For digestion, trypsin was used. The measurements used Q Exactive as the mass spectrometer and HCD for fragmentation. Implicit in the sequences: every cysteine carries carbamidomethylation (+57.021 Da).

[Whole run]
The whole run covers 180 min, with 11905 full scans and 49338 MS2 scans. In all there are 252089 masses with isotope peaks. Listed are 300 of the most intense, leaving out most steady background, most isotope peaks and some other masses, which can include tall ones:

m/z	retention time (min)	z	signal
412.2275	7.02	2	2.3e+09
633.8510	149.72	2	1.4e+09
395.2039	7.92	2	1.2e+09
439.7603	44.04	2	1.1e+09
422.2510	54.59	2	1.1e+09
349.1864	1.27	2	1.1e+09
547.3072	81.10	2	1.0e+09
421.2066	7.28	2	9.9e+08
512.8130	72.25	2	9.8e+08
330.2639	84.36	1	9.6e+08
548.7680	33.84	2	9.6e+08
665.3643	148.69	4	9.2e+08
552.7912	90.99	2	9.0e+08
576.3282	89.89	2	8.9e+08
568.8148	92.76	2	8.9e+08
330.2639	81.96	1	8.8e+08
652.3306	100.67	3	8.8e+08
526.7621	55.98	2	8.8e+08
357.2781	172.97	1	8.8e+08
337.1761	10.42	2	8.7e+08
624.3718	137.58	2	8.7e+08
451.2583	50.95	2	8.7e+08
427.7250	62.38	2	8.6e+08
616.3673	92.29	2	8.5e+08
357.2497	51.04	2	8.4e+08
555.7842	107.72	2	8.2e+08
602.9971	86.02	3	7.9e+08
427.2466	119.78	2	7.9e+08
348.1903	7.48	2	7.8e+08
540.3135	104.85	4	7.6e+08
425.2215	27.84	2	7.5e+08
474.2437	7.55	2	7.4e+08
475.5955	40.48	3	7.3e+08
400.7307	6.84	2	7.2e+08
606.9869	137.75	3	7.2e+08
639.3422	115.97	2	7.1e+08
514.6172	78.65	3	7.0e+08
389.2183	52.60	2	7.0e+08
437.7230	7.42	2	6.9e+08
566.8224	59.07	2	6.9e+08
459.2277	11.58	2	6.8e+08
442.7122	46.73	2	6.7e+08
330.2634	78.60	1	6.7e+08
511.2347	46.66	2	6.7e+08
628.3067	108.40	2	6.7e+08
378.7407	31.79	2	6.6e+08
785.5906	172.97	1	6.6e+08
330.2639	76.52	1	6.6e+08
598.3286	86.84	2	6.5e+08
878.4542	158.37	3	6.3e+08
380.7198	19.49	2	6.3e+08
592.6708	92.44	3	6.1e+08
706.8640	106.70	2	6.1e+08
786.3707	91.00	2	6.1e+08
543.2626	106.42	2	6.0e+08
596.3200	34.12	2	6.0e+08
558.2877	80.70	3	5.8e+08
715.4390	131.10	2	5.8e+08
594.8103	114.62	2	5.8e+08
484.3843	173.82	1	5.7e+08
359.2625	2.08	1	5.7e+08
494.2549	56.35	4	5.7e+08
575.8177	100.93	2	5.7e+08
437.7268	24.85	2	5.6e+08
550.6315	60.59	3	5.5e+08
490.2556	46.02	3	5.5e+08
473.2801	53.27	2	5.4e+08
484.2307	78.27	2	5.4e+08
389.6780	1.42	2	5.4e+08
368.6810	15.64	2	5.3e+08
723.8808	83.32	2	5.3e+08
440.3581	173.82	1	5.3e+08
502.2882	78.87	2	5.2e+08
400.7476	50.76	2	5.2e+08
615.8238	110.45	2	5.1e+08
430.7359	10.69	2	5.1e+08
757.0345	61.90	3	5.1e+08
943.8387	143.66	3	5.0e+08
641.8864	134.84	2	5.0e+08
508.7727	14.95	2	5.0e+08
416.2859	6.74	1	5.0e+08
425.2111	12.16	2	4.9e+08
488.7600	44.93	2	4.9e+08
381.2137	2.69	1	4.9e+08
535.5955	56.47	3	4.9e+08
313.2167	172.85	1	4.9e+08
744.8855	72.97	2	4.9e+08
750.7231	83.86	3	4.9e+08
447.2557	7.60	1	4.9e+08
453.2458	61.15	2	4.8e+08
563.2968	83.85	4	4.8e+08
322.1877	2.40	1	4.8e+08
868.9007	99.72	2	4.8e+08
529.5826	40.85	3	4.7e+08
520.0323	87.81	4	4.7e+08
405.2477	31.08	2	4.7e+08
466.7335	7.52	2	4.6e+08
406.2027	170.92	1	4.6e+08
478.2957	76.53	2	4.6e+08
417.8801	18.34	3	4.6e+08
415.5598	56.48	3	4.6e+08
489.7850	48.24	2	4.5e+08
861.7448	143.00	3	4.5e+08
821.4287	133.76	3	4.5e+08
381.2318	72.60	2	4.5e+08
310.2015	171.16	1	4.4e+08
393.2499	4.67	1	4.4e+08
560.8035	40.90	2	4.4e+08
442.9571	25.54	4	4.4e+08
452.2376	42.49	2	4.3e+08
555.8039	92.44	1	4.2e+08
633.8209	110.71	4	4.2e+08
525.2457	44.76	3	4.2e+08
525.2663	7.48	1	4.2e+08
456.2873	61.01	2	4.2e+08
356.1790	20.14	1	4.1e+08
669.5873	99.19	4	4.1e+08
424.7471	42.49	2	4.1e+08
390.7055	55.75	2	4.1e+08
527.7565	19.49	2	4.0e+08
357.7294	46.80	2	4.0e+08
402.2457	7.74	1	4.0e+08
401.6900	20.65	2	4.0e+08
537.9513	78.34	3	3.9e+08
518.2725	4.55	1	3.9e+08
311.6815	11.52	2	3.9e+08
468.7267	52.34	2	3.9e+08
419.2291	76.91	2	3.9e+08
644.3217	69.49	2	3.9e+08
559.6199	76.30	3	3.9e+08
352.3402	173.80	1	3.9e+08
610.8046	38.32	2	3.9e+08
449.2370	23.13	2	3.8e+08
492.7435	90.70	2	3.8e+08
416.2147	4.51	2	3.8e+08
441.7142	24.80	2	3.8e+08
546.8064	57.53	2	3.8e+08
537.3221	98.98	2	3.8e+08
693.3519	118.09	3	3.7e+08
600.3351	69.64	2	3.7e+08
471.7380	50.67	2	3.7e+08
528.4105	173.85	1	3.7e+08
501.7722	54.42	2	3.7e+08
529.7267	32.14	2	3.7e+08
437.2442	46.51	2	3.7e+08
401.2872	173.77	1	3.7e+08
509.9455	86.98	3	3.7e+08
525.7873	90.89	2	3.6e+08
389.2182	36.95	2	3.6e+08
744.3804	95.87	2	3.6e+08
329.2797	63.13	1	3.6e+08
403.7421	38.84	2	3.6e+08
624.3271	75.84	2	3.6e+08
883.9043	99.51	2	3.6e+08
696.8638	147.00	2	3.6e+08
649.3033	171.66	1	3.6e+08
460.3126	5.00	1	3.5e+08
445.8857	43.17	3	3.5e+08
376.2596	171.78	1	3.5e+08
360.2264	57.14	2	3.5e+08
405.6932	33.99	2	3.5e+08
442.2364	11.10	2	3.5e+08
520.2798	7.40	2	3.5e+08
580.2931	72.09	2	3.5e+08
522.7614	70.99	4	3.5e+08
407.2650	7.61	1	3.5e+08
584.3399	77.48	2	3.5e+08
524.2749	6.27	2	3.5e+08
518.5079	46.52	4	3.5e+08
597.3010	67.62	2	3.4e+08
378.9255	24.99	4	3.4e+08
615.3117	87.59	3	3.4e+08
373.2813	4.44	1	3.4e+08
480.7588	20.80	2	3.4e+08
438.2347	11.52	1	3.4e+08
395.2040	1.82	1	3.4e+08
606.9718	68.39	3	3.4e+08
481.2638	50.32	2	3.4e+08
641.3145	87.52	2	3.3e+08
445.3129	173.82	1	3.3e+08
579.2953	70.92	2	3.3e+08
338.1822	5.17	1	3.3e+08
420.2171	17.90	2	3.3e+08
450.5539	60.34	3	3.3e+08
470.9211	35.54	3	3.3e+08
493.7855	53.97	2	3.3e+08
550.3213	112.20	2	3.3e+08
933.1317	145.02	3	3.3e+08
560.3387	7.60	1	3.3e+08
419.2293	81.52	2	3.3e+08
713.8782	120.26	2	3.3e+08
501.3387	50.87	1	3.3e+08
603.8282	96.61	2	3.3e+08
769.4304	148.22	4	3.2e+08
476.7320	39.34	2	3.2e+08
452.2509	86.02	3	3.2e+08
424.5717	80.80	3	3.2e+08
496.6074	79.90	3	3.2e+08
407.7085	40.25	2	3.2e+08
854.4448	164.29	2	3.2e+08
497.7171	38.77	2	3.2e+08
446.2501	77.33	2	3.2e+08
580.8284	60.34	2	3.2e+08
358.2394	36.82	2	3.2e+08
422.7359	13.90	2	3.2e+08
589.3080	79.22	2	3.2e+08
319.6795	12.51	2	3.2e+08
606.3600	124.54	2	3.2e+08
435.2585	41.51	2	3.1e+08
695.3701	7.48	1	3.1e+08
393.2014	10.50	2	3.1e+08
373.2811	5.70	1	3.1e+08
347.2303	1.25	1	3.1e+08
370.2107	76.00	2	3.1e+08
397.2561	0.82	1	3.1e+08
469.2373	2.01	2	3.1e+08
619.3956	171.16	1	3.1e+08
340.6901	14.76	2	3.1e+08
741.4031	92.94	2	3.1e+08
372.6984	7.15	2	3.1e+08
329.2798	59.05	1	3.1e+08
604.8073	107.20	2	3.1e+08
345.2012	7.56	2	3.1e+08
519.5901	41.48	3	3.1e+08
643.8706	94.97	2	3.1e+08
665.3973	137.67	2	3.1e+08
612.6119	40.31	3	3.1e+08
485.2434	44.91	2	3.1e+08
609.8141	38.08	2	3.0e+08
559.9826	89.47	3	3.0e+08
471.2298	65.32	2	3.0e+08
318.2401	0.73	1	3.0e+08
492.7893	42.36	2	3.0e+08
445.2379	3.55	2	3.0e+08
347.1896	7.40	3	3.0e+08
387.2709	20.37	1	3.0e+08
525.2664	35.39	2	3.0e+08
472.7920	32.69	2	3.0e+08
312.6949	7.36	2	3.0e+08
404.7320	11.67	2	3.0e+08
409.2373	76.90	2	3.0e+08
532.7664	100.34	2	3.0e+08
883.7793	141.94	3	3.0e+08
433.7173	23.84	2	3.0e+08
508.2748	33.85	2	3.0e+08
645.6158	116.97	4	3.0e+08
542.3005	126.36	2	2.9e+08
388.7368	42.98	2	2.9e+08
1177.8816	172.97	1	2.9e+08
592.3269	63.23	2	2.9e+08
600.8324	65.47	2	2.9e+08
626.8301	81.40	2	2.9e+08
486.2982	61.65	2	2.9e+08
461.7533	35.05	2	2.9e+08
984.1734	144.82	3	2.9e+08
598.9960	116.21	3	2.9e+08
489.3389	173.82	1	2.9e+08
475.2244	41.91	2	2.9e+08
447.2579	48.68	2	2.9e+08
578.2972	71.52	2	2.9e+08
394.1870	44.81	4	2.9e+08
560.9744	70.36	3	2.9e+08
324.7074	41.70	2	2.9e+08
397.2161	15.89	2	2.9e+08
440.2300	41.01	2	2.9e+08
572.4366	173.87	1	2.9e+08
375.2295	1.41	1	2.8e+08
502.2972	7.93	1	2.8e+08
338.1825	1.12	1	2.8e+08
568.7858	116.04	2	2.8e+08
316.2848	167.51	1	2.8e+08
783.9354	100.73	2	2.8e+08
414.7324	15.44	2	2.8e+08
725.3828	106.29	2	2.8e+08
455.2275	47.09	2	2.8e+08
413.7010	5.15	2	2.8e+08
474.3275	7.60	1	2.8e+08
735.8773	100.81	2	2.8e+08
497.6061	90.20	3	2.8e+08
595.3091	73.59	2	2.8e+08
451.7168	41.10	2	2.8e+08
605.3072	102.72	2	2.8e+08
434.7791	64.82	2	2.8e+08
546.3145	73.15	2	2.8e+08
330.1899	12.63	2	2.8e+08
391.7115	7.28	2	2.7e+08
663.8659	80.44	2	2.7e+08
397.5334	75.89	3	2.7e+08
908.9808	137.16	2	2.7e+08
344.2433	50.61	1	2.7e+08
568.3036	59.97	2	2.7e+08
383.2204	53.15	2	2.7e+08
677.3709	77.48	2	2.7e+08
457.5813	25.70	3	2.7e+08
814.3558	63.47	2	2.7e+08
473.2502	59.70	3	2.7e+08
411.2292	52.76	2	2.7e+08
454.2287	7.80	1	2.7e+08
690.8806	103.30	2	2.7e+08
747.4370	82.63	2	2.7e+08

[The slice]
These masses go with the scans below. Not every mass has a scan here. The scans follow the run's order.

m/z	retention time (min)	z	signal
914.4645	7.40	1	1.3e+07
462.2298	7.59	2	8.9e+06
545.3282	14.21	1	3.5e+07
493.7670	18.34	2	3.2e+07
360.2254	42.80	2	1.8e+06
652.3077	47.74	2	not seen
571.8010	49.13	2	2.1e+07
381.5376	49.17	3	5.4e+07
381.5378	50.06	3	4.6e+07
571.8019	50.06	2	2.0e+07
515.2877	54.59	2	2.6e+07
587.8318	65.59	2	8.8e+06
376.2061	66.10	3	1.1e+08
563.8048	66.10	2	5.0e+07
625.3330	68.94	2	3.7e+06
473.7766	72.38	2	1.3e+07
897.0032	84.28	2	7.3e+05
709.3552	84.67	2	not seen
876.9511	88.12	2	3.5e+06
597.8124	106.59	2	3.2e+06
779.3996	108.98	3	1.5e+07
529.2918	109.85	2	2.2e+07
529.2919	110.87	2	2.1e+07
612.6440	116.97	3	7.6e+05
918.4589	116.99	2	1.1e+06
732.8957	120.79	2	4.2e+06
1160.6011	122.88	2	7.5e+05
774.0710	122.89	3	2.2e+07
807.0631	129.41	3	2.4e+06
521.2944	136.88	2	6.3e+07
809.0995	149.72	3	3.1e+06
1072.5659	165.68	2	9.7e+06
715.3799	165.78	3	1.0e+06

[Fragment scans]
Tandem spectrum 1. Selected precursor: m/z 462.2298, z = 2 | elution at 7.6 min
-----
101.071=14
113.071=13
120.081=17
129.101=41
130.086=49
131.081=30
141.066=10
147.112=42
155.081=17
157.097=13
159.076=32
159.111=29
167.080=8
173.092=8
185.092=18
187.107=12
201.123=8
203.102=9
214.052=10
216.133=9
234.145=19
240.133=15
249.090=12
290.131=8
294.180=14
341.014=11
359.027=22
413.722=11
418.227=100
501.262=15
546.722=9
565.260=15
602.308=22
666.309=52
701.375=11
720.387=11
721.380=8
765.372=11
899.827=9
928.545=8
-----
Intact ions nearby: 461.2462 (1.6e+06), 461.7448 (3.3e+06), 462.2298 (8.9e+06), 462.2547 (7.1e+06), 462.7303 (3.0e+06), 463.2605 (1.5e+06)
What each peak is: {"y1 +K": 147.112, "y2 +S": 234.145, "y4 +PS": 418.227, "y5 +M(ox)": 565.260, "y6 +T": 666.309, "y7 +V": 765.372, "b2 +AS": 159.076, "y1-H2O": 129.101, "y1-NH3": 130.086, "y2-H2O": 216.133, "y5-CH4SO": 501.262, "y6-CH4SO": 602.308, "y7-CH4SO": 701.375, "b2-H2O": 141.066, "b3-H2O": 240.133, "a2": 131.081, "internal-PS-CO": 157.097, "internal-SV-CO": 159.111, "internal-PS-H2O": 167.080, "internal-PS": 185.092, "internal-SV": 187.107, "internal-VT": 201.123, "internal-TM(ox)": 249.090}
Call: ASVTM(ox)PSSK
Confidence: very strong, 98%

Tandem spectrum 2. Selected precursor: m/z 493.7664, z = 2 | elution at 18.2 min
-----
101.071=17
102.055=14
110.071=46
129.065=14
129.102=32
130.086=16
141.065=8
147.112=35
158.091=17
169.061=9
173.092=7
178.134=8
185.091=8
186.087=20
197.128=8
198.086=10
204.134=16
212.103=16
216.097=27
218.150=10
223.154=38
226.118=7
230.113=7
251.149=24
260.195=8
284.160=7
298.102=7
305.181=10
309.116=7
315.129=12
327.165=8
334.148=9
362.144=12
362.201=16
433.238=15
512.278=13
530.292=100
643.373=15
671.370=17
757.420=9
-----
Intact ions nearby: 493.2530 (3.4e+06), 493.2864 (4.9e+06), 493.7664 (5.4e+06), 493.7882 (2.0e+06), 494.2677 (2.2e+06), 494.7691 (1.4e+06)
What each peak is: {"y1 +K": 147.112, "y2 +G": 204.134, "y3 +T": 305.181, "y4 +G": 362.201, "y5 +A": 433.238, "y6 +P": 530.292, "y7 +L": 643.373, "y8 +N": 757.420, "b2 +GA": 129.065, "b3 +T": 230.113, "y1-H2O": 129.102, "y1-NH3": 130.086, "y6-H2O": 512.278, "b3-H2O": 212.103, "a2": 101.071, "internal-AT": 173.092, "internal-TN-H2O": 198.086, "internal-TN": 216.097, "internal-PAG": 226.118, "internal-PAGT": 327.165}
Call: GATNLPAGTGK
Confidence: very strong, 99%

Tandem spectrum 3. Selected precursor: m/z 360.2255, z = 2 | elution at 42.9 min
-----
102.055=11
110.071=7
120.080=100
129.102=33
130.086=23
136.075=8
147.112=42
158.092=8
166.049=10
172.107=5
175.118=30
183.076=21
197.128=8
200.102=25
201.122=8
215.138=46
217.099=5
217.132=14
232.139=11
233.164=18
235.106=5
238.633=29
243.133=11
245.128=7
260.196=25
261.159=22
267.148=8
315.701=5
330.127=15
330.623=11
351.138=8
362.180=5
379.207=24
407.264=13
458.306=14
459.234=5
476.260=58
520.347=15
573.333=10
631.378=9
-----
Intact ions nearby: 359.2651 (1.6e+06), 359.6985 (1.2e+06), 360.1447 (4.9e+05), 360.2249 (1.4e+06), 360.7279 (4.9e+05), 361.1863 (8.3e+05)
What each peak is: {"y1 +K": 147.112, "y3 +LF": 407.264, "y4 +I": 520.347, "b3 +AGA": 200.102, "b6 +ILF": 573.333, "y1-H2O": 129.102, "y1-NH3": 130.086, "y6-NH3": 631.378, "a3": 172.107, "immonium F": 120.080}
Call: AGAILFK
Confidence: moderate, 70%

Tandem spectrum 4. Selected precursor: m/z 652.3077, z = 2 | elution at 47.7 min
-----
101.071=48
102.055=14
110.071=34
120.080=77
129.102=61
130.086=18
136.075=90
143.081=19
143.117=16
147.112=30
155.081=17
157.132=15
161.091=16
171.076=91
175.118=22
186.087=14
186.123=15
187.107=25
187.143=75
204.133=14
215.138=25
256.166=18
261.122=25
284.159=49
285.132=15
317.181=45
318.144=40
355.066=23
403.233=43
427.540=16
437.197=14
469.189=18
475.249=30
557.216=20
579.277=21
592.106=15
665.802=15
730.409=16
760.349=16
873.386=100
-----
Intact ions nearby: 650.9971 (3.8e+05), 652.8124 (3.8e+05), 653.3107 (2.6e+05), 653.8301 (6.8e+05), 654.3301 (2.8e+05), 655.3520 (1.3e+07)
What each peak is: nothing assigned
Call: no reliable match

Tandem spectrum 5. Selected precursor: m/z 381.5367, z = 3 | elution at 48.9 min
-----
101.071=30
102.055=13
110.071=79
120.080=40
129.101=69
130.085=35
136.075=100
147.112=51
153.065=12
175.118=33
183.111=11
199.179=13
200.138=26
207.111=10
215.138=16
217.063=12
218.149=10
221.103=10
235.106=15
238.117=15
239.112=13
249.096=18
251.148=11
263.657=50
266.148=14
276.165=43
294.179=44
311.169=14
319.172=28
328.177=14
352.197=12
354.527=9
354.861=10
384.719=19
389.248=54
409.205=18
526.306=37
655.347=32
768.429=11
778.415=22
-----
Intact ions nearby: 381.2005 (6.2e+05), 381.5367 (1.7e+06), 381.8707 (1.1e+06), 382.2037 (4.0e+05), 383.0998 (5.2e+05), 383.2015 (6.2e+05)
What each peak is: {"y1 +R": 175.118, "y2 +T": 276.165, "y3 +L": 389.248, "y4 +H": 526.306, "y4 2+": 263.657, "y5 +E": 655.347, "y5 2+": 328.177, "y6 +I": 768.429, "y6 2+": 384.719, "y5-H2O 2+": 319.172, "b3-CH4SO": 311.169, "internal-HLT": 352.197, "immonium E": 102.055, "immonium H": 110.071}
Call: M(ox)NIIEHLTR
Confidence: very strong, 99%

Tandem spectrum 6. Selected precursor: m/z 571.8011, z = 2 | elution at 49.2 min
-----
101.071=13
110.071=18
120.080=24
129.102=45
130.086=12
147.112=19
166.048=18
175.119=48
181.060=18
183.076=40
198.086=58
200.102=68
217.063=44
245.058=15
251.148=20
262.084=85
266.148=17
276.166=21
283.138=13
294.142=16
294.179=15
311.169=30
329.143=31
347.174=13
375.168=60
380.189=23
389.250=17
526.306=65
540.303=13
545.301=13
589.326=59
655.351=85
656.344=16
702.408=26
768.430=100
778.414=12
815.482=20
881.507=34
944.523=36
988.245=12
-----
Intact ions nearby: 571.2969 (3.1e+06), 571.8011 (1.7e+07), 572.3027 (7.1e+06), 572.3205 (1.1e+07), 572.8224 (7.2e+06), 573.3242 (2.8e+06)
The same neutral mass as scan 5, in a different charge state and at about the same time. Shared peaks include scan 5's y1, y2, y3, y4, y5 and y6.
What each peak is: {"y1 +R": 175.119, "y2 +T": 276.166, "y3 +L": 389.250, "y4 +H": 526.306, "y5 +E": 655.351, "y6 +I": 768.430, "y7 +I": 881.507, "b2 +M(ox)N": 262.084, "b3 +I": 375.168, "b2-CH4SO": 198.086, "b2-NH3": 245.058, "b3-CH4SO": 311.169, "a3": 347.174, "internal-HL": 251.148, "internal-IEH": 380.189, "immonium H": 110.071}
Call: M(ox)NIIEHLTR
Confidence: very strong, 99%

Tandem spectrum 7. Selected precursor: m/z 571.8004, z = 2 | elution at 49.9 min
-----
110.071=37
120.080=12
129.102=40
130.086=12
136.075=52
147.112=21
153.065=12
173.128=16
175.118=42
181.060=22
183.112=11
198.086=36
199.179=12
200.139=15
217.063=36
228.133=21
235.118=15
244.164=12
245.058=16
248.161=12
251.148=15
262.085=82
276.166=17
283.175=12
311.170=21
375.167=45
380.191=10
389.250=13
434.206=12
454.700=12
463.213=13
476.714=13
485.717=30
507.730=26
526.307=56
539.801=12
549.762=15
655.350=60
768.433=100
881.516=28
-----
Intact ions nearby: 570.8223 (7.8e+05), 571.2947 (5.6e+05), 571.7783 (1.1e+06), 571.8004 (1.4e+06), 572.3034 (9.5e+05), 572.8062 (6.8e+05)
The same precursor as scan 6. The peaks in common include scan 6's b3, y1, y2, y3, y4, y5, y6 and y7.
What each peak is: {"y1 +R": 175.118, "y2 +T": 276.166, "y3 +L": 389.250, "y4 +H": 526.307, "y5 +E": 655.350, "y6 +I": 768.433, "y7 +I": 881.516, "b2 +M(ox)N": 262.085, "b3 +I": 375.167, "b2-CH4SO": 198.086, "b2-NH3": 245.058, "b3-CH4SO": 311.170, "precursor-CH4SO 2+": 539.801, "internal-NI-CO": 200.139, "internal-NI": 228.133, "internal-HL": 251.148, "internal-IEH": 380.191, "immonium H": 110.071}
Call: M(ox)NIIEHLTR
Confidence: very strong, 99%

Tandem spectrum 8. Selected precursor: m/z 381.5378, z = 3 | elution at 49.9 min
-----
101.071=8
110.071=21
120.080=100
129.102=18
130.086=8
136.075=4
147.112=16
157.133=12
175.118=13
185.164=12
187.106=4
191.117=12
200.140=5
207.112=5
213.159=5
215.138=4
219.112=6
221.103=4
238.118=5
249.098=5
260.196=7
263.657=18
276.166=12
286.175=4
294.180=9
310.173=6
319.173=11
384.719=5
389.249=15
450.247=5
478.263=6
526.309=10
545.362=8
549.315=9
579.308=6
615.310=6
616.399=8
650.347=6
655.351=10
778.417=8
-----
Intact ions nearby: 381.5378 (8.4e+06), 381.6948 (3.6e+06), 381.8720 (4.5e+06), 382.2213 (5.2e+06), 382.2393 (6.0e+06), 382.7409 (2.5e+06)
Same precursor as scan 5. The peaks in common include scan 5's y1, y2, y3, y4, y4 2+, y5 and y6 2+.
What each peak is: {"y1 +R": 175.118, "y2 +T": 276.166, "y3 +L": 389.249, "y4 +H": 526.309, "y4 2+": 263.657, "y5 +E": 655.351, "y6 2+ +I": 384.719, "y5-H2O 2+": 319.173, "immonium H": 110.071}
Call: M(ox)NIIEHLTR
Confidence: very strong, 99%

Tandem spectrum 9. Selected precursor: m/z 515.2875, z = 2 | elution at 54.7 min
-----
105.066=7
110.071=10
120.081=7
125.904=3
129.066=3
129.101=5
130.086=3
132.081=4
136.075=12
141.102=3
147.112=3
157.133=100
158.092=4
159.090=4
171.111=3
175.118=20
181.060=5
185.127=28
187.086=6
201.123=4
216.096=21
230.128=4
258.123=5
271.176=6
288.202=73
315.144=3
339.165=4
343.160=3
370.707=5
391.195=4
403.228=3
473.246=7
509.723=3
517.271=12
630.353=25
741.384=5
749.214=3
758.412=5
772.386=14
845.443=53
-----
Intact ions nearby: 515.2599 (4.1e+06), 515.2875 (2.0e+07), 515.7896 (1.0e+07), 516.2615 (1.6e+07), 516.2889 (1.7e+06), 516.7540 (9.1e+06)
What each peak is: {"y1 +R": 175.118, "y2 +L": 288.202, "y3 +D": 403.228, "y4 +N": 517.271, "y5 +L": 630.353, "y6 +Q": 758.412, "y7 +S": 845.443, "b2 +AI": 185.127, "y1-NH3": 158.092, "y2-NH3": 271.176, "y6-NH3": 741.384, "y6-H2O 2+": 370.707, "a2": 157.133, "internal-IS": 201.123, "internal-SQ": 216.096, "internal-LND": 343.160}
Call: AISQLNDLR
Confidence: very strong, 99%

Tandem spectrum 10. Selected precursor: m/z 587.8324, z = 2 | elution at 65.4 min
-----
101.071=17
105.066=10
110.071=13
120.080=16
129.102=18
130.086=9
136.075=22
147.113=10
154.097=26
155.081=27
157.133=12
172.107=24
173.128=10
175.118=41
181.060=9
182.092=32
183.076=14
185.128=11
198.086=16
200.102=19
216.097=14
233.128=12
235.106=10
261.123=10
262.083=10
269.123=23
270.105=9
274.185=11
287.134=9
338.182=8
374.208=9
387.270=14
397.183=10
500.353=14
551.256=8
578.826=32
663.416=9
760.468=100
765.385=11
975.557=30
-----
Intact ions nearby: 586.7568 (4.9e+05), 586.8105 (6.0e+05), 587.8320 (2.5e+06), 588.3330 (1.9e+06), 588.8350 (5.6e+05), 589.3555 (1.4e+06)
What each peak is: {"y1 +R": 175.118, "y2 +V": 274.185, "y3 +L": 387.270, "y4 +L": 500.353, "y5 +Y": 663.416, "y6 +P": 760.468, "y8 +SQ": 975.557, "b2 +QA": 200.102, "b3 +S": 287.134, "b2-H2O": 182.092, "b2-NH3": 183.076, "b3-H2O": 269.123, "b3-NH3": 270.105, "b4-H2O": 397.183, "a1": 101.071, "a2": 172.107, "precursor-H2O 2+": 578.826, "internal-SQ-H2O": 198.086, "internal-SQ": 216.097, "internal-PY-CO": 233.128, "internal-PY": 261.123, "internal-PYL": 374.208, "immonium Y": 136.075}
Call: QASQPYLLVR
Confidence: very strong, 99%

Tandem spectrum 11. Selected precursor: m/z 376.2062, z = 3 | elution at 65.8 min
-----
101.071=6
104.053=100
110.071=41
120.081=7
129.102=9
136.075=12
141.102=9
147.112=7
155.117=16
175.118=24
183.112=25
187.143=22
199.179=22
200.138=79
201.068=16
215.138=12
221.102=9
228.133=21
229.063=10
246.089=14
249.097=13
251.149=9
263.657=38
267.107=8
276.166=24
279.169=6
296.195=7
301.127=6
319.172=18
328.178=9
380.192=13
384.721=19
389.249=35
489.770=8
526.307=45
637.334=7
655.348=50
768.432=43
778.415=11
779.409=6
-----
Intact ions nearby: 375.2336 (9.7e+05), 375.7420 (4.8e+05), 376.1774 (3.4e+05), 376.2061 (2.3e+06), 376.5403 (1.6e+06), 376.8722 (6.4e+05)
Relative to scan 7, the neutral mass is about 15.99 Da lighter. The peaks in common include that scan's y1, y2, y3, y4, y5 and y6. Shifted by that mass: scan 7's b2 to 246.089.
What each peak is: {"y1 +R": 175.118, "y2 +T": 276.166, "y3 +L": 389.249, "y4 +H": 526.307, "y4 2+": 263.657, "y5 +E": 655.348, "y5 2+": 328.178, "y6 +I": 768.432, "y6 2+": 384.721, "b2 +MN": 246.089, "y5-H2O": 637.334, "y5-H2O 2+": 319.172, "y8-NH3 2+": 489.770, "b2-NH3": 229.063, "internal-LT-CO": 187.143, "internal-NI-CO": 200.138, "internal-LT": 215.138, "internal-NI": 228.133, "internal-EH-H2O": 249.097, "internal-HL": 251.149, "internal-EH": 267.107, "internal-IEH": 380.192, "immonium M": 104.053, "immonium H": 110.071}
Call: MNIIEHLTR
Confidence: very strong, 99%

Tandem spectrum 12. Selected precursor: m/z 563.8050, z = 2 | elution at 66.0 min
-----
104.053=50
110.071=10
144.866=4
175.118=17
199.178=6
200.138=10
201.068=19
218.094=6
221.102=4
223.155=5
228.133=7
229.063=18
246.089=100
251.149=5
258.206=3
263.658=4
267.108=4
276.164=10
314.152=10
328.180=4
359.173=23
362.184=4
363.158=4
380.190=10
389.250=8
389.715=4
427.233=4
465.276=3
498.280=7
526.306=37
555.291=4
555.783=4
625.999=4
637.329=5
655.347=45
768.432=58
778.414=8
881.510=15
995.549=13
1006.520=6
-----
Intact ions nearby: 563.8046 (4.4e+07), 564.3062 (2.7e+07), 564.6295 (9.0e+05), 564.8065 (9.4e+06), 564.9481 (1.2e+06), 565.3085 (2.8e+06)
The same neutral mass as scan 11, at another charge and at about the same time. Shared peaks include scan 11's y1, y2, y3, y4, y4 2+, y5, y5 2+ and y6.
What each peak is: {"y1 +R": 175.118, "y2 +T": 276.164, "y3 +L": 389.250, "y4 +H": 526.306, "y4 2+": 263.658, "y5 +E": 655.347, "y5 2+": 328.180, "y6 +I": 768.432, "y7 +I": 881.510, "y8 +N": 995.549, "y8 2+": 498.280, "b2 +MN": 246.089, "b3 +I": 359.173, "y5-H2O": 637.329, "b2-NH3": 229.063, "a2": 218.094, "precursor-NH3 2+": 555.291, "internal-NI-CO": 200.138, "internal-HL-CO": 223.155, "internal-NI": 228.133, "internal-HL": 251.149, "internal-EH": 267.108, "internal-IEH": 380.190, "immonium M": 104.053, "immonium H": 110.071}
Call: MNIIEHLTR
Confidence: very strong, 99%

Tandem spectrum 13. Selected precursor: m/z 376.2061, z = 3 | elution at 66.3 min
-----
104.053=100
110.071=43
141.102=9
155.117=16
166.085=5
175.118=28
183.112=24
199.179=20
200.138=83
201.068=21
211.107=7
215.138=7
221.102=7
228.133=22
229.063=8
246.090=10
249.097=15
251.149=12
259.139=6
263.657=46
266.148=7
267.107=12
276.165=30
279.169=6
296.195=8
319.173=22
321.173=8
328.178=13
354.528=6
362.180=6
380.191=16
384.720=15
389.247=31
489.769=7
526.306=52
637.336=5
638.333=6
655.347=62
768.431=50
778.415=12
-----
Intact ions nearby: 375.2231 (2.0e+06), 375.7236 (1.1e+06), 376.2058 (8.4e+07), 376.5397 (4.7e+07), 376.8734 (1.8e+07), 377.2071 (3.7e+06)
The same precursor as scan 11. Shared peaks include that scan's y2, y3, y4, y4 2+, y5, y5 2+, y6 and y6 2+.
What each peak is: {"y1 +R": 175.118, "y2 +T": 276.165, "y3 +L": 389.247, "y4 +H": 526.306, "y4 2+": 263.657, "y5 +E": 655.347, "y5 2+": 328.178, "y6 +I": 768.431, "y6 2+": 384.720, "b2 +MN": 246.090, "y2-NH3": 259.139, "y5-H2O": 637.336, "y5-H2O 2+": 319.173, "y8-NH3 2+": 489.769, "b2-NH3": 229.063, "internal-NI-CO": 200.138, "internal-LT": 215.138, "internal-NI": 228.133, "internal-EH-H2O": 249.097, "internal-HL": 251.149, "internal-EH": 267.107, "internal-IEH-H2O": 362.180, "internal-IEH": 380.191, "immonium M": 104.053, "immonium H": 110.071}
Call: MNIIEHLTR
Confidence: very strong, 99%

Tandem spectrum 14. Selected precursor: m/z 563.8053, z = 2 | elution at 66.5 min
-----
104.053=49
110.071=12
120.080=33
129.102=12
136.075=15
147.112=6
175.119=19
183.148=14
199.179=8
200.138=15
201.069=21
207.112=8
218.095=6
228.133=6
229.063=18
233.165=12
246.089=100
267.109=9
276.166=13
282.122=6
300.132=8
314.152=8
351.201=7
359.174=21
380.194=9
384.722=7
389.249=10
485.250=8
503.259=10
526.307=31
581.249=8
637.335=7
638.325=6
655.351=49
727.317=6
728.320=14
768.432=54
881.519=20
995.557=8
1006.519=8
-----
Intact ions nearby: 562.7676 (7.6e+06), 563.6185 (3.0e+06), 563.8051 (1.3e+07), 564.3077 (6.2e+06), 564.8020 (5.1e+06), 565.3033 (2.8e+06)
The same neutral mass as scan 13, at another charge and at about the same time. The peaks in common include that scan's b2, y1, y2, y3, y4, y5, y6 and y6 2+.
What each peak is: {"y1 +R": 175.119, "y2 +T": 276.166, "y3 +L": 389.249, "y4 +H": 526.307, "y5 +E": 655.351, "y6 +I": 768.432, "y6 2+": 384.722, "y7 +I": 881.519, "y8 +N": 995.557, "b2 +MN": 246.089, "b3 +I": 359.174, "y5-H2O": 637.335, "y5-NH3": 638.325, "b2-NH3": 229.063, "a2": 218.095, "internal-NI-CO": 200.138, "internal-NI": 228.133, "internal-EH": 267.109, "internal-IEH": 380.194, "immonium M": 104.053, "immonium H": 110.071}
Call: MNIIEHLTR
Confidence: very strong, 99%

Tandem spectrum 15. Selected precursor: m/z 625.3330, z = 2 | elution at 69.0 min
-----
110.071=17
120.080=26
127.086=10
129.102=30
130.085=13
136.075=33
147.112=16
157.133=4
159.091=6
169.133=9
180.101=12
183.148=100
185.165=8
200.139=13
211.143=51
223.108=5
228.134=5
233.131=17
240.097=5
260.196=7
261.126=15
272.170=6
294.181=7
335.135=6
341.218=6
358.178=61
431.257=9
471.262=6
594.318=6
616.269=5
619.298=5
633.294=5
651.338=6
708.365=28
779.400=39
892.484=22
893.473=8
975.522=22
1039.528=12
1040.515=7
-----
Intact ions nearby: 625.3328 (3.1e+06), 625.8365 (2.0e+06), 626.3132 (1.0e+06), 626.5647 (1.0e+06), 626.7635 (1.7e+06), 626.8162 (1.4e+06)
What each peak is: {"y1 +K": 147.112, "y2 +I": 260.196, "y4 +GN": 431.257, "y5 +Y": 594.318, "y6 +G": 651.338, "y7 +G": 708.365, "y8 +A": 779.400, "y9 +I": 892.484, "y10 +M(ox)": 1039.528, "b2 +PI": 211.143, "b3 +M(ox)": 358.178, "b4 +I": 471.262, "y1-H2O": 129.102, "y1-NH3": 130.085, "y10-CH4SO": 975.522, "b3-CH4SO": 294.181, "a2": 183.148, "internal-NI-CO": 200.139, "internal-NI": 228.134, "internal-IM(ox)-CO": 233.131, "internal-IM(ox)": 261.126, "internal-YGN": 335.135, "immonium Y": 136.075}
Call: PIM(ox)IAGGYGNIK
Confidence: very strong, 99%

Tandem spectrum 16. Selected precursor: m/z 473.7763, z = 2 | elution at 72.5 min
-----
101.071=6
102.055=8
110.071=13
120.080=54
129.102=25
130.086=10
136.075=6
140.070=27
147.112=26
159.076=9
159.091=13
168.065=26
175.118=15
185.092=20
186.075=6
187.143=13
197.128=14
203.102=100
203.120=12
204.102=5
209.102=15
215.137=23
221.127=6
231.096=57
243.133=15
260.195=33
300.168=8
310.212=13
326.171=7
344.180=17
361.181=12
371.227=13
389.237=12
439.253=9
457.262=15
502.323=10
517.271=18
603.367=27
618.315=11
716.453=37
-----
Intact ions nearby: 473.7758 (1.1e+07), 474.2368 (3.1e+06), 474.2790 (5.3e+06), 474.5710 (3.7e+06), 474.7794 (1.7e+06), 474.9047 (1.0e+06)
What each peak is: {"y1 +K": 147.112, "y2 +L": 260.195, "y3 +E": 389.237, "y4 +L": 502.323, "y5 +T": 603.367, "y6 +L": 716.453, "b2 +TE": 231.096, "b3 +L": 344.180, "y1-H2O": 129.102, "y1-NH3": 130.086, "y3-H2O": 371.227, "b3-H2O": 326.171, "a2": 203.102, "internal-LT-CO": 187.143, "internal-LT-H2O": 197.128, "internal-LT": 215.137, "internal-EL": 243.133, "internal-ELTL": 457.262, "immonium E": 102.055}
Call: TELTLELK
Confidence: moderate, 65%
Next best: TELTIELK - very weak, 35%
The I/L forms fit the peaks equally well.

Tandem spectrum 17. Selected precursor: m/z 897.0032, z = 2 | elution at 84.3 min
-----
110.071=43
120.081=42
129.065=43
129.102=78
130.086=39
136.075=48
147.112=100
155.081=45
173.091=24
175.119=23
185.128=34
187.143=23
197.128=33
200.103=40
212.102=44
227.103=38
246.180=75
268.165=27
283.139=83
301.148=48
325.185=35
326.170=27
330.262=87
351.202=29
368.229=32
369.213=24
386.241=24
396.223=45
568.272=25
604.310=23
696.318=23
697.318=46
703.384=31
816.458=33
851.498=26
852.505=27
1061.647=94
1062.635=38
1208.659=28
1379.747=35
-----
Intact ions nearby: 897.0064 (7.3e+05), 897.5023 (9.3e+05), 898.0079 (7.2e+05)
What each peak is: {"y1 +K": 147.112, "y2 +V": 246.180, "y7": 851.498, "y9 +PI": 1061.647, "b2 +AG": 129.065, "b3 +A": 200.103, "b4 +T": 301.148, "b12 2+": 604.310, "y1-H2O": 129.102, "y1-NH3": 130.086, "b4-H2O": 283.139, "b5-H2O": 396.223, "b7-NH3": 568.272, "internal-AT-H2O": 155.081, "internal-AT": 173.091, "internal-PIHQQV": 703.384, "immonium H": 110.071, "immonium F": 120.081, "y7 isotope": 852.505}
Call: AGATLGNFPIHQQVIVK
Confidence: very strong, 99%

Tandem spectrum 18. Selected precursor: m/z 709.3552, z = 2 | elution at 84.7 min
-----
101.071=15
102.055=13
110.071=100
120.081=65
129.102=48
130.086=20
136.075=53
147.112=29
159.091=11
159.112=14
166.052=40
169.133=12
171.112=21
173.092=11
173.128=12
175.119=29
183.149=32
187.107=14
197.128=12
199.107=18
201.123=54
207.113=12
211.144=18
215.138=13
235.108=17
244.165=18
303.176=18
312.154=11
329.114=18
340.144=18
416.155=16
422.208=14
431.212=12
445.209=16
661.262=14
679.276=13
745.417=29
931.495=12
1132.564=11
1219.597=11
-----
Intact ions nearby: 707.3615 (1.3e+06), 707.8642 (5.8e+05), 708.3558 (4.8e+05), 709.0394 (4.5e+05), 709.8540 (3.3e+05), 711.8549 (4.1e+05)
What each peak is: {"y1 +R": 175.119, "y2 +Q": 303.176, "y6": 745.417, "y7 +W": 931.495, "y9 +SN": 1132.564, "y10 +S": 1219.597, "b2 +TP": 199.107, "a2": 171.112, "immonium Q": 101.071, "immonium E": 102.055, "immonium W": 159.091}
Call: TPSSNWSILEQR
Confidence: very strong, 99%

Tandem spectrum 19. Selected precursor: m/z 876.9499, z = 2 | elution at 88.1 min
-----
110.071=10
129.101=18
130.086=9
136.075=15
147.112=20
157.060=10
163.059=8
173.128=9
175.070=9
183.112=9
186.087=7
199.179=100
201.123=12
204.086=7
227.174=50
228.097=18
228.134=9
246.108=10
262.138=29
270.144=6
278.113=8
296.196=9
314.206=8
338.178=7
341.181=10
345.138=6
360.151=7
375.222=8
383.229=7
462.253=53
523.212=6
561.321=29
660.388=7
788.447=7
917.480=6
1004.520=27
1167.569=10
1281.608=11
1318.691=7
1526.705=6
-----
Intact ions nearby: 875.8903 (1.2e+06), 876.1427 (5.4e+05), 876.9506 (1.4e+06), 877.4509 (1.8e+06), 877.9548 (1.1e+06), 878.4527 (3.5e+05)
What each peak is: {"y1 +K": 147.112, "y2 +D": 262.138, "y3 +L": 375.222, "y4 +S": 462.253, "y5 +V": 561.321, "y6 +V": 660.388, "y7 +Q": 788.447, "y8 +E": 917.480, "y9 +S": 1004.520, "b2 +LL": 227.174, "b3 +S": 314.206, "y1-H2O": 129.101, "y1-NH3": 130.086, "b3-H2O": 296.196, "b4-H2O": 383.229, "a2": 199.179, "internal-SS-H2O": 157.060, "internal-LS-CO": 173.128, "internal-SS": 175.070, "internal-LS-H2O": 183.112, "internal-AN": 186.087, "internal-LS": 201.123, "internal-SSA-H2O": 228.097, "internal-QV": 228.134, "internal-SSA": 246.108, "internal-NY": 278.113, "internal-SEQ": 345.138, "internal-SSAN": 360.151, "immonium Y": 136.075}
Call: LLSSANYSEQVVSLDK
Confidence: very strong, 99%

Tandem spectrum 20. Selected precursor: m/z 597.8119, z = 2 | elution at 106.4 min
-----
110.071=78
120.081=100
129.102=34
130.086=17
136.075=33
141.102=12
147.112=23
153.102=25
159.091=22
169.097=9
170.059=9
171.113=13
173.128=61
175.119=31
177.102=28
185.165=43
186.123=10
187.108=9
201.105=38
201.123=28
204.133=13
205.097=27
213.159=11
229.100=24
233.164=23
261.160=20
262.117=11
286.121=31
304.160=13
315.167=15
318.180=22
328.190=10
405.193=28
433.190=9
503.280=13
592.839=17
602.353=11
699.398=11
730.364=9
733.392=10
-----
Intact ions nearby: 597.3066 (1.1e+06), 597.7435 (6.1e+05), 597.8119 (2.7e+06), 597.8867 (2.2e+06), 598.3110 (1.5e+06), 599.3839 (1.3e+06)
What each peak is: {"y1 +K": 147.112, "y2 +G": 204.133, "y5 +GLE": 503.280, "y6 +V": 602.353, "y7 +M": 733.392, "b2 +SL": 201.123, "b3 +N": 315.167, "y1-H2O": 129.102, "y1-NH3": 130.086, "y2-H2O": 186.123, "y2-NH3": 187.108, "a2": 173.128, "immonium F": 120.081}
Call: SLNFMVGLEGK
Confidence: very strong, 98%

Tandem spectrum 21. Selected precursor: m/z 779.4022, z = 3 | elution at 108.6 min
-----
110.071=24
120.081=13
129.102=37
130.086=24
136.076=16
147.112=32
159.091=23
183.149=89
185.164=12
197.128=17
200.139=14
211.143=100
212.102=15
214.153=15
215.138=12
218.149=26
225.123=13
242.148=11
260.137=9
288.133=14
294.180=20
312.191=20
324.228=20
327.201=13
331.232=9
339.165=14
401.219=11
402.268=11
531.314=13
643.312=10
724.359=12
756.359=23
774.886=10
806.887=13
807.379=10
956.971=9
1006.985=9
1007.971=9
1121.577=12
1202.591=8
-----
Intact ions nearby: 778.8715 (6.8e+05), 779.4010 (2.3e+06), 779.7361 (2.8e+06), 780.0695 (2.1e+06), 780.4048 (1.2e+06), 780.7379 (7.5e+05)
What each peak is: {"y1 +K": 147.112, "y2 +A": 218.149, "y3 +L": 331.232, "y4 +A": 402.268, "y5 +E": 531.314, "y11 2+": 643.312, "y13 2+ +PE": 756.359, "y14 2+ +T": 806.887, "y17 2+ +TWL": 1006.985, "b2 +LP": 211.143, "b3 +L": 324.228, "y1-H2O": 129.102, "y1-NH3": 130.086, "y2-H2O": 200.139, "y13-CH4SO 2+": 724.359, "y14-CH4SO 2+": 774.886, "a2": 183.149, "internal-LT-H2O": 197.128, "internal-LT": 215.138, "internal-TW-CO": 260.137, "internal-TW": 288.133, "internal-PLT-H2O": 294.180, "internal-PLT": 312.191, "internal-LTW": 401.219, "immonium H": 110.071, "immonium W": 159.091}
Call: LPLTWLTPEHQQVM(ox)DEALAK
Confidence: very strong, 99%

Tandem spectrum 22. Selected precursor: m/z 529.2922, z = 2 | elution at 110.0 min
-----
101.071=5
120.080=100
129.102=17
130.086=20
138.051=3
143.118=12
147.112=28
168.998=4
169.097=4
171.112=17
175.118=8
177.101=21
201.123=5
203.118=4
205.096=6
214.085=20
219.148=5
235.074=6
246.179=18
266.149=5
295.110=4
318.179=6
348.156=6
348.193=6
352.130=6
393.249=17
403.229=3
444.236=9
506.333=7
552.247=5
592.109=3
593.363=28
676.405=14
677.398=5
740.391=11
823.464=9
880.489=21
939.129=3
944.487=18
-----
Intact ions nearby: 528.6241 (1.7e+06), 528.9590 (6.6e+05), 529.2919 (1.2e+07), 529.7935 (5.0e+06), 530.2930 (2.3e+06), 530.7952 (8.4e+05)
What each peak is: {"y1 +K": 147.112, "y2 +V": 246.179, "y3 +F": 393.249, "y4 +L": 506.333, "y5 +S": 593.363, "y6 +M(ox)": 740.391, "y7 2+ +F": 444.236, "y8 +G": 944.487, "b2 +LG": 171.112, "b3 +F": 318.179, "b5 +M(ox)S": 552.247, "y1-H2O": 129.102, "y1-NH3": 130.086, "y7-CH4SO": 823.464, "y8-CH4SO": 880.489, "a2": 143.118, "internal-GF-CO": 177.101, "internal-SL": 201.123, "internal-GF": 205.096, "internal-M(ox)S": 235.074, "internal-FM(ox)": 295.110, "internal-M(ox)SL": 348.156, "internal-SLF": 348.193, "internal-GFM(ox)": 352.130, "immonium F": 120.080}
Call: LGFM(ox)SLFVK
Confidence: very strong, 99%

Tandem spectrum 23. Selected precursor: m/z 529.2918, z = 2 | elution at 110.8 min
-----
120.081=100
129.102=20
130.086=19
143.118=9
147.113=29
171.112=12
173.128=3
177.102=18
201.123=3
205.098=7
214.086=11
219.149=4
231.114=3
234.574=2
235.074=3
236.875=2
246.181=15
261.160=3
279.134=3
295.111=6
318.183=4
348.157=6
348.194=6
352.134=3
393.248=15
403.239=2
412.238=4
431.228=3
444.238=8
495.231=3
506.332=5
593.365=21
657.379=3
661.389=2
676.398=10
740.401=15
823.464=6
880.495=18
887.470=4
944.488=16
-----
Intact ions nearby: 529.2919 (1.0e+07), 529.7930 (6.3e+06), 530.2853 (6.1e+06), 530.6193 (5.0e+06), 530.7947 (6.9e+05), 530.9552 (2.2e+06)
Same precursor as scan 22. Shared peaks include that scan's y1, y2, y3, y4, y5, y6, y7 2+ and y8.
What each peak is: {"y1 +K": 147.113, "y2 +V": 246.181, "y3 +F": 393.248, "y4 +L": 506.332, "y5 +S": 593.365, "y6 +M(ox)": 740.401, "y7 +F": 887.470, "y7 2+": 444.238, "y8 +G": 944.488, "b2 +LG": 171.112, "b3 +F": 318.183, "y1-H2O": 129.102, "y1-NH3": 130.086, "y6-CH4SO": 676.398, "y7-CH4SO 2+": 412.238, "y8-CH4SO": 880.495, "a2": 143.118, "internal-SL-CO": 173.128, "internal-GF-CO": 177.102, "internal-SL": 201.123, "internal-GF": 205.098, "internal-M(ox)S": 235.074, "internal-LF": 261.160, "internal-FM(ox)": 295.111, "internal-M(ox)SL": 348.157, "internal-SLF": 348.194, "internal-GFM(ox)": 352.134, "immonium F": 120.081}
Call: LGFM(ox)SLFVK
Confidence: very strong, 99%

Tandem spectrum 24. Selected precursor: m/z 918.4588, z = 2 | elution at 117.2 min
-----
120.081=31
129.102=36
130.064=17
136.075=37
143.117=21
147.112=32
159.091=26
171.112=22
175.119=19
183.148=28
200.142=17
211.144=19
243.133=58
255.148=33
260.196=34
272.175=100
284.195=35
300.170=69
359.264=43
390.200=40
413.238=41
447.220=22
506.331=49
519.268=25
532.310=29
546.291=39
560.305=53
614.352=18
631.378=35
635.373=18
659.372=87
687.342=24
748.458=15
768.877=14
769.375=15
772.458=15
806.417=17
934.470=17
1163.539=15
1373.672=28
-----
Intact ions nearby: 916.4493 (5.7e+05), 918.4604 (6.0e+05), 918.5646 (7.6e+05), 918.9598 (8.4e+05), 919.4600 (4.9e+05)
What each peak is: {"y1 +R": 175.119, "y5": 519.268, "y8 +STV": 806.417, "y9 +Q": 934.470, "y11 +ND": 1163.539, "y13 +PL": 1373.672, "y13 2+": 687.342, "y14 2+ +Y": 768.877, "b2 +WL": 300.170, "a2": 272.175, "immonium Y": 136.075, "immonium W": 159.091, "y14 2+ isotope": 769.375}
Call: WLYPLNDQSTVGGVMR
Confidence: strong, 90%

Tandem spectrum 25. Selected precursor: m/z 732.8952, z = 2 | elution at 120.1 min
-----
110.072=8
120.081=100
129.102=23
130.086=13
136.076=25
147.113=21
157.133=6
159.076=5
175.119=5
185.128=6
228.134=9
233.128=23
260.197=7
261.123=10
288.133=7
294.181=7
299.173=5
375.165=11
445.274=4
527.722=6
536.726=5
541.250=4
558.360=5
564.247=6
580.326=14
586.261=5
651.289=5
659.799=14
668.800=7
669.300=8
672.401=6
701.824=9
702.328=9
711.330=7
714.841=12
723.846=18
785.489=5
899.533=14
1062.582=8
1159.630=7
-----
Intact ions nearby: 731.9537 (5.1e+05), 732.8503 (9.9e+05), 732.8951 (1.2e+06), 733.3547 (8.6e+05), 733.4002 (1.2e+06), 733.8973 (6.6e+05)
What each peak is: {"y1 +K": 147.113, "y2 +L": 260.197, "y4 +NA": 445.274, "y5 +L": 558.360, "y6 +N": 672.401, "y7 +L": 785.489, "y8 +N": 899.533, "y9 +Y": 1062.582, "y10 +P": 1159.630, "y10 2+": 580.326, "b2 +GT": 159.076, "y1-H2O": 129.102, "y1-NH3": 130.086, "b3-H2O": 288.133, "internal-AL-CO": 157.133, "internal-AL": 185.128, "internal-NL": 228.134, "internal-PY-CO": 233.128, "internal-PY": 261.123, "internal-LNA": 299.173, "internal-PYN": 375.165, "immonium F": 120.081, "immonium Y": 136.076}
Call: GTFPYNLNLNALK
Confidence: very strong, 99%

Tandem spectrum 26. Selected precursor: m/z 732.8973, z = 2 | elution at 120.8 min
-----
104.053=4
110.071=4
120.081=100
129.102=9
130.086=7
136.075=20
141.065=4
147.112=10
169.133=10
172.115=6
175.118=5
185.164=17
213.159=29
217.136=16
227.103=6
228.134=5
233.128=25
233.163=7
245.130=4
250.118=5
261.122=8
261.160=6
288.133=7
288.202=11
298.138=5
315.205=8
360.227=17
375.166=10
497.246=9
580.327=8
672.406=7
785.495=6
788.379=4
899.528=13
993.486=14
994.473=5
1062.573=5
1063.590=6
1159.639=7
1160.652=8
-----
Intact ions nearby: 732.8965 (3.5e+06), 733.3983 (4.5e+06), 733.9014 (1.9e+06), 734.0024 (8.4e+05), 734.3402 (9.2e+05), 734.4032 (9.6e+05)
The same precursor as scan 25. Shared peaks include scan 25's y1, y6, y7, y8, y9, y10 and y10 2+.
What each peak is: {"y1 +K": 147.112, "y6": 672.406, "y7 +L": 785.495, "y8 +N": 899.528, "y9 +Y": 1062.573, "y10 +P": 1159.639, "y10 2+": 580.327, "y1-H2O": 129.102, "y1-NH3": 130.086, "b2-H2O": 141.065, "b3-H2O": 288.133, "internal-NL": 228.134, "internal-PY-CO": 233.128, "internal-FP": 245.130, "internal-PY": 261.122, "internal-PYN": 375.166, "immonium F": 120.081, "immonium Y": 136.075, "y10 isotope": 1160.652}
Call: GTFPYNLNLNALK
Confidence: very strong, 99%

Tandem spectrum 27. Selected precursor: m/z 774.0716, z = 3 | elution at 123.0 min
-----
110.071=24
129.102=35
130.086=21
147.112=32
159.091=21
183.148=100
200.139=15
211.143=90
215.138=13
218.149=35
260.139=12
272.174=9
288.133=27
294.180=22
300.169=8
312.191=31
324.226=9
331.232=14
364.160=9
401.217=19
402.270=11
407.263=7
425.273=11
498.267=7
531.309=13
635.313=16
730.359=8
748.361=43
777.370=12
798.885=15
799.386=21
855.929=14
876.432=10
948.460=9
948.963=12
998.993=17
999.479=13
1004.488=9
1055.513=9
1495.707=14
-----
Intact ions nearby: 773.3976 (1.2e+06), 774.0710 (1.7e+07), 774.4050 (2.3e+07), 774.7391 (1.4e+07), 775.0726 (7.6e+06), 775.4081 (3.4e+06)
Compared with scan 21, this peptide measures about 15.99 Da lighter. Recurring here: scan 21's b2, b3, y1, y2, y3, y4 and y5. Moved by the same mass, divided by the ion's charge: scan 21's y11 2+ to 635.313, y13 2+ to 748.361, y14 2+ to 798.885, y17 2+ to 998.993.
What each peak is: {"y1 +K": 147.112, "y2 +A": 218.149, "y3 +L": 331.232, "y4 +A": 402.270, "y5 +E": 531.309, "y7 +MD": 777.370, "y8 +V": 876.432, "y9 +Q": 1004.488, "y11 2+ +HQ": 635.313, "y13 +PE": 1495.707, "y13 2+": 748.361, "y14 2+ +T": 798.885, "y16 2+ +WL": 948.460, "y17 2+ +T": 998.993, "b2 +LP": 211.143, "b3 +L": 324.226, "b4 +T": 425.273, "y1-H2O": 129.102, "y1-NH3": 130.086, "y2-H2O": 200.139, "b4-H2O": 407.263, "a2": 183.148, "internal-LT": 215.138, "internal-TW-CO": 260.139, "internal-WL-CO": 272.174, "internal-TW": 288.133, "internal-PLT-H2O": 294.180, "internal-WL": 300.169, "internal-PLT": 312.191, "internal-PEH": 364.160, "internal-LTW": 401.217, "internal-PLTW": 498.267, "immonium H": 110.071, "immonium W": 159.091, "y14 2+ isotope": 799.386, "y16 2+ isotope": 948.963}
Call: LPLTWLTPEHQQVMDEALAK
Confidence: very strong, 99%

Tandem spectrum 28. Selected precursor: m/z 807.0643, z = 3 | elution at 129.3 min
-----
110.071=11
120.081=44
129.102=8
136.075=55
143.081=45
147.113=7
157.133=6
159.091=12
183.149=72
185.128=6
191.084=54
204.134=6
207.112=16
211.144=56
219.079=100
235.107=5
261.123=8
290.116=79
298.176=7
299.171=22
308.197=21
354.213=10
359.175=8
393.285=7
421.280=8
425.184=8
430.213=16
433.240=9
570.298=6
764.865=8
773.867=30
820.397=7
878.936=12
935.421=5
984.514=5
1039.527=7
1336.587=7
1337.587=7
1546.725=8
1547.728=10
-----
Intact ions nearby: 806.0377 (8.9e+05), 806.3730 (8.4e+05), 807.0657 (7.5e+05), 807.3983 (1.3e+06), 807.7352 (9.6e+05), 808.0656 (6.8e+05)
What each peak is: {"y1 +K": 147.113, "y2 +G": 204.134, "y4 +TQ": 433.240, "y5 +H": 570.298, "y7 +SY": 820.397, "y8 +D": 935.421, "y11 +SWQ": 1336.587, "y13 +PI": 1546.725, "y13 2+": 773.867, "y15 2+ +PL": 878.936, "b2 +SM": 219.079, "b3 +A": 290.116, "y1-H2O": 129.102, "y13-H2O 2+": 764.865, "a2": 191.084, "internal-PL-CO": 183.149, "internal-AY-CO": 207.112, "internal-PL": 211.144, "internal-AY": 235.107, "internal-YP": 261.123, "internal-PIS": 298.176, "internal-PLP": 308.197, "internal-PLPL": 421.280, "immonium H": 110.071, "immonium Y": 136.075, "immonium W": 159.091, "y11 isotope": 1337.587, "y13 isotope": 1547.728}
Call: SMAYPLPLPISWQDSYHTQGK
Confidence: very strong, 99%

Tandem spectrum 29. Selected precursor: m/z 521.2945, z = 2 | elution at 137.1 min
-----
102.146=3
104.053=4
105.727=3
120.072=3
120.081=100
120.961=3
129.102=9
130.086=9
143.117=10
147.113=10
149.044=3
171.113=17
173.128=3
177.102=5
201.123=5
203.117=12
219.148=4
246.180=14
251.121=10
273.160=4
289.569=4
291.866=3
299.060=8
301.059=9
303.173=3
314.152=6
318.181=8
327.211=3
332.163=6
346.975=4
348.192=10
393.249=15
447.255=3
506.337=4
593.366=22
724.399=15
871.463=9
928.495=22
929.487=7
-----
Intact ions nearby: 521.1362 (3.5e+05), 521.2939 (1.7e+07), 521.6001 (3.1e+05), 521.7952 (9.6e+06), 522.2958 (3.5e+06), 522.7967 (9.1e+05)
Relative to scan 23, the neutral mass is about 15.99 Da lighter. The peaks in common include that scan's b2, b3, y1, y2, y3, y4 and y5. Shifted by that mass: that scan's y6 to 724.399, y8 to 928.495.
What each peak is: {"y1 +K": 147.113, "y2 +V": 246.180, "y3 +F": 393.249, "y4 +L": 506.337, "y5 +S": 593.366, "y6 +M": 724.399, "y8 +GF": 928.495, "b2 +LG": 171.113, "b3 +F": 318.181, "y1-H2O": 129.102, "y1-NH3": 130.086, "a2": 143.117, "internal-SL-CO": 173.128, "internal-SL": 201.123, "internal-MSL-H2O": 314.152, "internal-MSL": 332.163, "internal-SLF": 348.192, "immonium M": 104.053, "immonium F": 120.081}
Call: LGFMSLFVK
Confidence: very strong, 99%

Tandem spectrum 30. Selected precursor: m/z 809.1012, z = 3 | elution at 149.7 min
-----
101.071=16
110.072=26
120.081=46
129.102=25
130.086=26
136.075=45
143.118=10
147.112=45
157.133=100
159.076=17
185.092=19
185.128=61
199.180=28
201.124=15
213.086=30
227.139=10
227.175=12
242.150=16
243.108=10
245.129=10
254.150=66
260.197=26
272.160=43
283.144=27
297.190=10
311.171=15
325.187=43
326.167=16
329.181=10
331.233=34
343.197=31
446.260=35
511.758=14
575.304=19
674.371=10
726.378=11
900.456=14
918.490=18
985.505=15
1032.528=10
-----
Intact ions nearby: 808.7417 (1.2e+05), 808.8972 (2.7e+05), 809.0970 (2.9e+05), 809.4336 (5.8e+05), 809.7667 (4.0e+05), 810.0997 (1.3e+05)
What each peak is: nothing assigned
Call: unassigned

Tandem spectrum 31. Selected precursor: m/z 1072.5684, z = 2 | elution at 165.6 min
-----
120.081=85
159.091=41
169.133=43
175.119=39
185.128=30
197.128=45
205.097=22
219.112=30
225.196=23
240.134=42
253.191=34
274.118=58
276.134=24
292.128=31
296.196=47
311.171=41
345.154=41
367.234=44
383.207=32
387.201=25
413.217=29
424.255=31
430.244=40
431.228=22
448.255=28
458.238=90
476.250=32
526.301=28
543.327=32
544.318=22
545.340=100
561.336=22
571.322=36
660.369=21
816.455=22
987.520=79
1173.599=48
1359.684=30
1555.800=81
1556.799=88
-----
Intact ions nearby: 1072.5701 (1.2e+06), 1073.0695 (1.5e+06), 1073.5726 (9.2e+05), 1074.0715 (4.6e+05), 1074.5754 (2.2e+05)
What each peak is: {"y1 +R": 175.119, "y5": 545.340, "y6 +D": 660.369, "y8 +GV": 816.455, "y10 +GN": 987.520, "y11 +W": 1173.599, "y12 +W": 1359.684, "y14 +PV": 1555.800, "b2 +LA": 185.128, "b5 +FGS": 476.250, "b5-H2O": 458.238, "b6-H2O": 571.322, "a5": 448.255, "internal-PV-CO": 169.133, "internal-PV": 197.128, "internal-FG": 205.097, "internal-AF": 219.112, "internal-FGS-H2O": 274.118, "internal-AFG": 276.134, "internal-FGS": 292.128, "internal-PVW": 383.207, "immonium F": 120.081, "immonium W": 159.091, "y14 isotope": 1556.799}
Call: LAFGSIPVWWGNGVDGSLIR
Confidence: moderate, 65%
Next best: IAFGSIPVWWGNGVDGSLIR - very weak, 35%
The I/L forms fit the peaks equally well.

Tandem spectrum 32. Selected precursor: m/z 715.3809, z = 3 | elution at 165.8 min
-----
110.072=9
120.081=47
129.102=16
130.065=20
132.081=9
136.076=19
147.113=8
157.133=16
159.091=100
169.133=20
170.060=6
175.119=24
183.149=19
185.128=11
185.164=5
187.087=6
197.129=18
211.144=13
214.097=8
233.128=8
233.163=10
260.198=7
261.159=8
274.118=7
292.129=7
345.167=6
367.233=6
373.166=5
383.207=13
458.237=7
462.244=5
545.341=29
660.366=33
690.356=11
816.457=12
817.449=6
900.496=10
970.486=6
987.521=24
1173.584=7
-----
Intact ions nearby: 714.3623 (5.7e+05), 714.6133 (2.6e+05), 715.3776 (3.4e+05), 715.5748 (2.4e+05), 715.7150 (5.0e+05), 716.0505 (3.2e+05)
What each peak is: {"y1 +R": 175.119, "y5": 545.341, "y6 +D": 660.366, "y8 +GV": 816.457, "y10 +GN": 987.521, "b2 +LA": 185.128, "y10-NH3": 970.486, "b5-H2O": 458.237, "a2": 157.133, "internal-PV-CO": 169.133, "internal-IP-CO": 183.149, "internal-PV": 197.129, "internal-IP": 211.144, "internal-FGS-H2O": 274.118, "internal-FGS": 292.129, "internal-WW": 373.166, "internal-PVW": 383.207, "immonium F": 120.081, "immonium W": 159.091}
Call: LAFGSIPVWWGNGVDGSLIR
Confidence: weak, 55%
Next best: IAFGSIPVWWGNGVDGSLIR - very weak, 30%
The I/L forms fit the peaks equally well.

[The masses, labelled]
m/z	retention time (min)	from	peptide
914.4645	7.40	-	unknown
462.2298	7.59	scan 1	ASVTM(ox)PSSK
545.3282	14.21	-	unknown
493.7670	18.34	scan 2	GATNLPAGTGK
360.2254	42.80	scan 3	AGAILFK (uncertain)
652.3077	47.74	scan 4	unknown
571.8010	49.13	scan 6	M(ox)NIIEHLTR
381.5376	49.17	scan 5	M(ox)NIIEHLTR
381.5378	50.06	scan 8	M(ox)NIIEHLTR
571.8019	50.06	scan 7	M(ox)NIIEHLTR
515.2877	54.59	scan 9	AISQLNDLR
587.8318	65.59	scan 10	QASQPYLLVR
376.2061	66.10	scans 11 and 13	MNIIEHLTR
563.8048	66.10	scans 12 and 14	MNIIEHLTR
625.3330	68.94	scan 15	PIM(ox)IAGGYGNIK
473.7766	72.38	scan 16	TELTLELK (I or L uncertain)
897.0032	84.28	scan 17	AGATLGNFPIHQQVIVK
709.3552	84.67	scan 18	TPSSNWSILEQR
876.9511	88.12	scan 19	LLSSANYSEQVVSLDK
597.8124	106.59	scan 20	SLNFMVGLEGK
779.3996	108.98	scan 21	LPLTWLTPEHQQVM(ox)DEALAK
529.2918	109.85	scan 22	LGFM(ox)SLFVK
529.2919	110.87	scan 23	LGFM(ox)SLFVK
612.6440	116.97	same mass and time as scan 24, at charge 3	WLYPLNDQSTVGGVMR
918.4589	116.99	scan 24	WLYPLNDQSTVGGVMR
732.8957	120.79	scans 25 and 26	GTFPYNLNLNALK
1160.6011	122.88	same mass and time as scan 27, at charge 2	LPLTWLTPEHQQVMDEALAK
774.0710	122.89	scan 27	LPLTWLTPEHQQVMDEALAK
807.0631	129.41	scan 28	SMAYPLPLPISWQDSYHTQGK
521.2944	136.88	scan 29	LGFMSLFVK
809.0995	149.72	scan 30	unknown
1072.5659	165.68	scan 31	LAFGSIPVWWGNGVDGSLIR (I or L uncertain)
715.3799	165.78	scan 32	LAFGSIPVWWGNGVDGSLIR (I or L uncertain)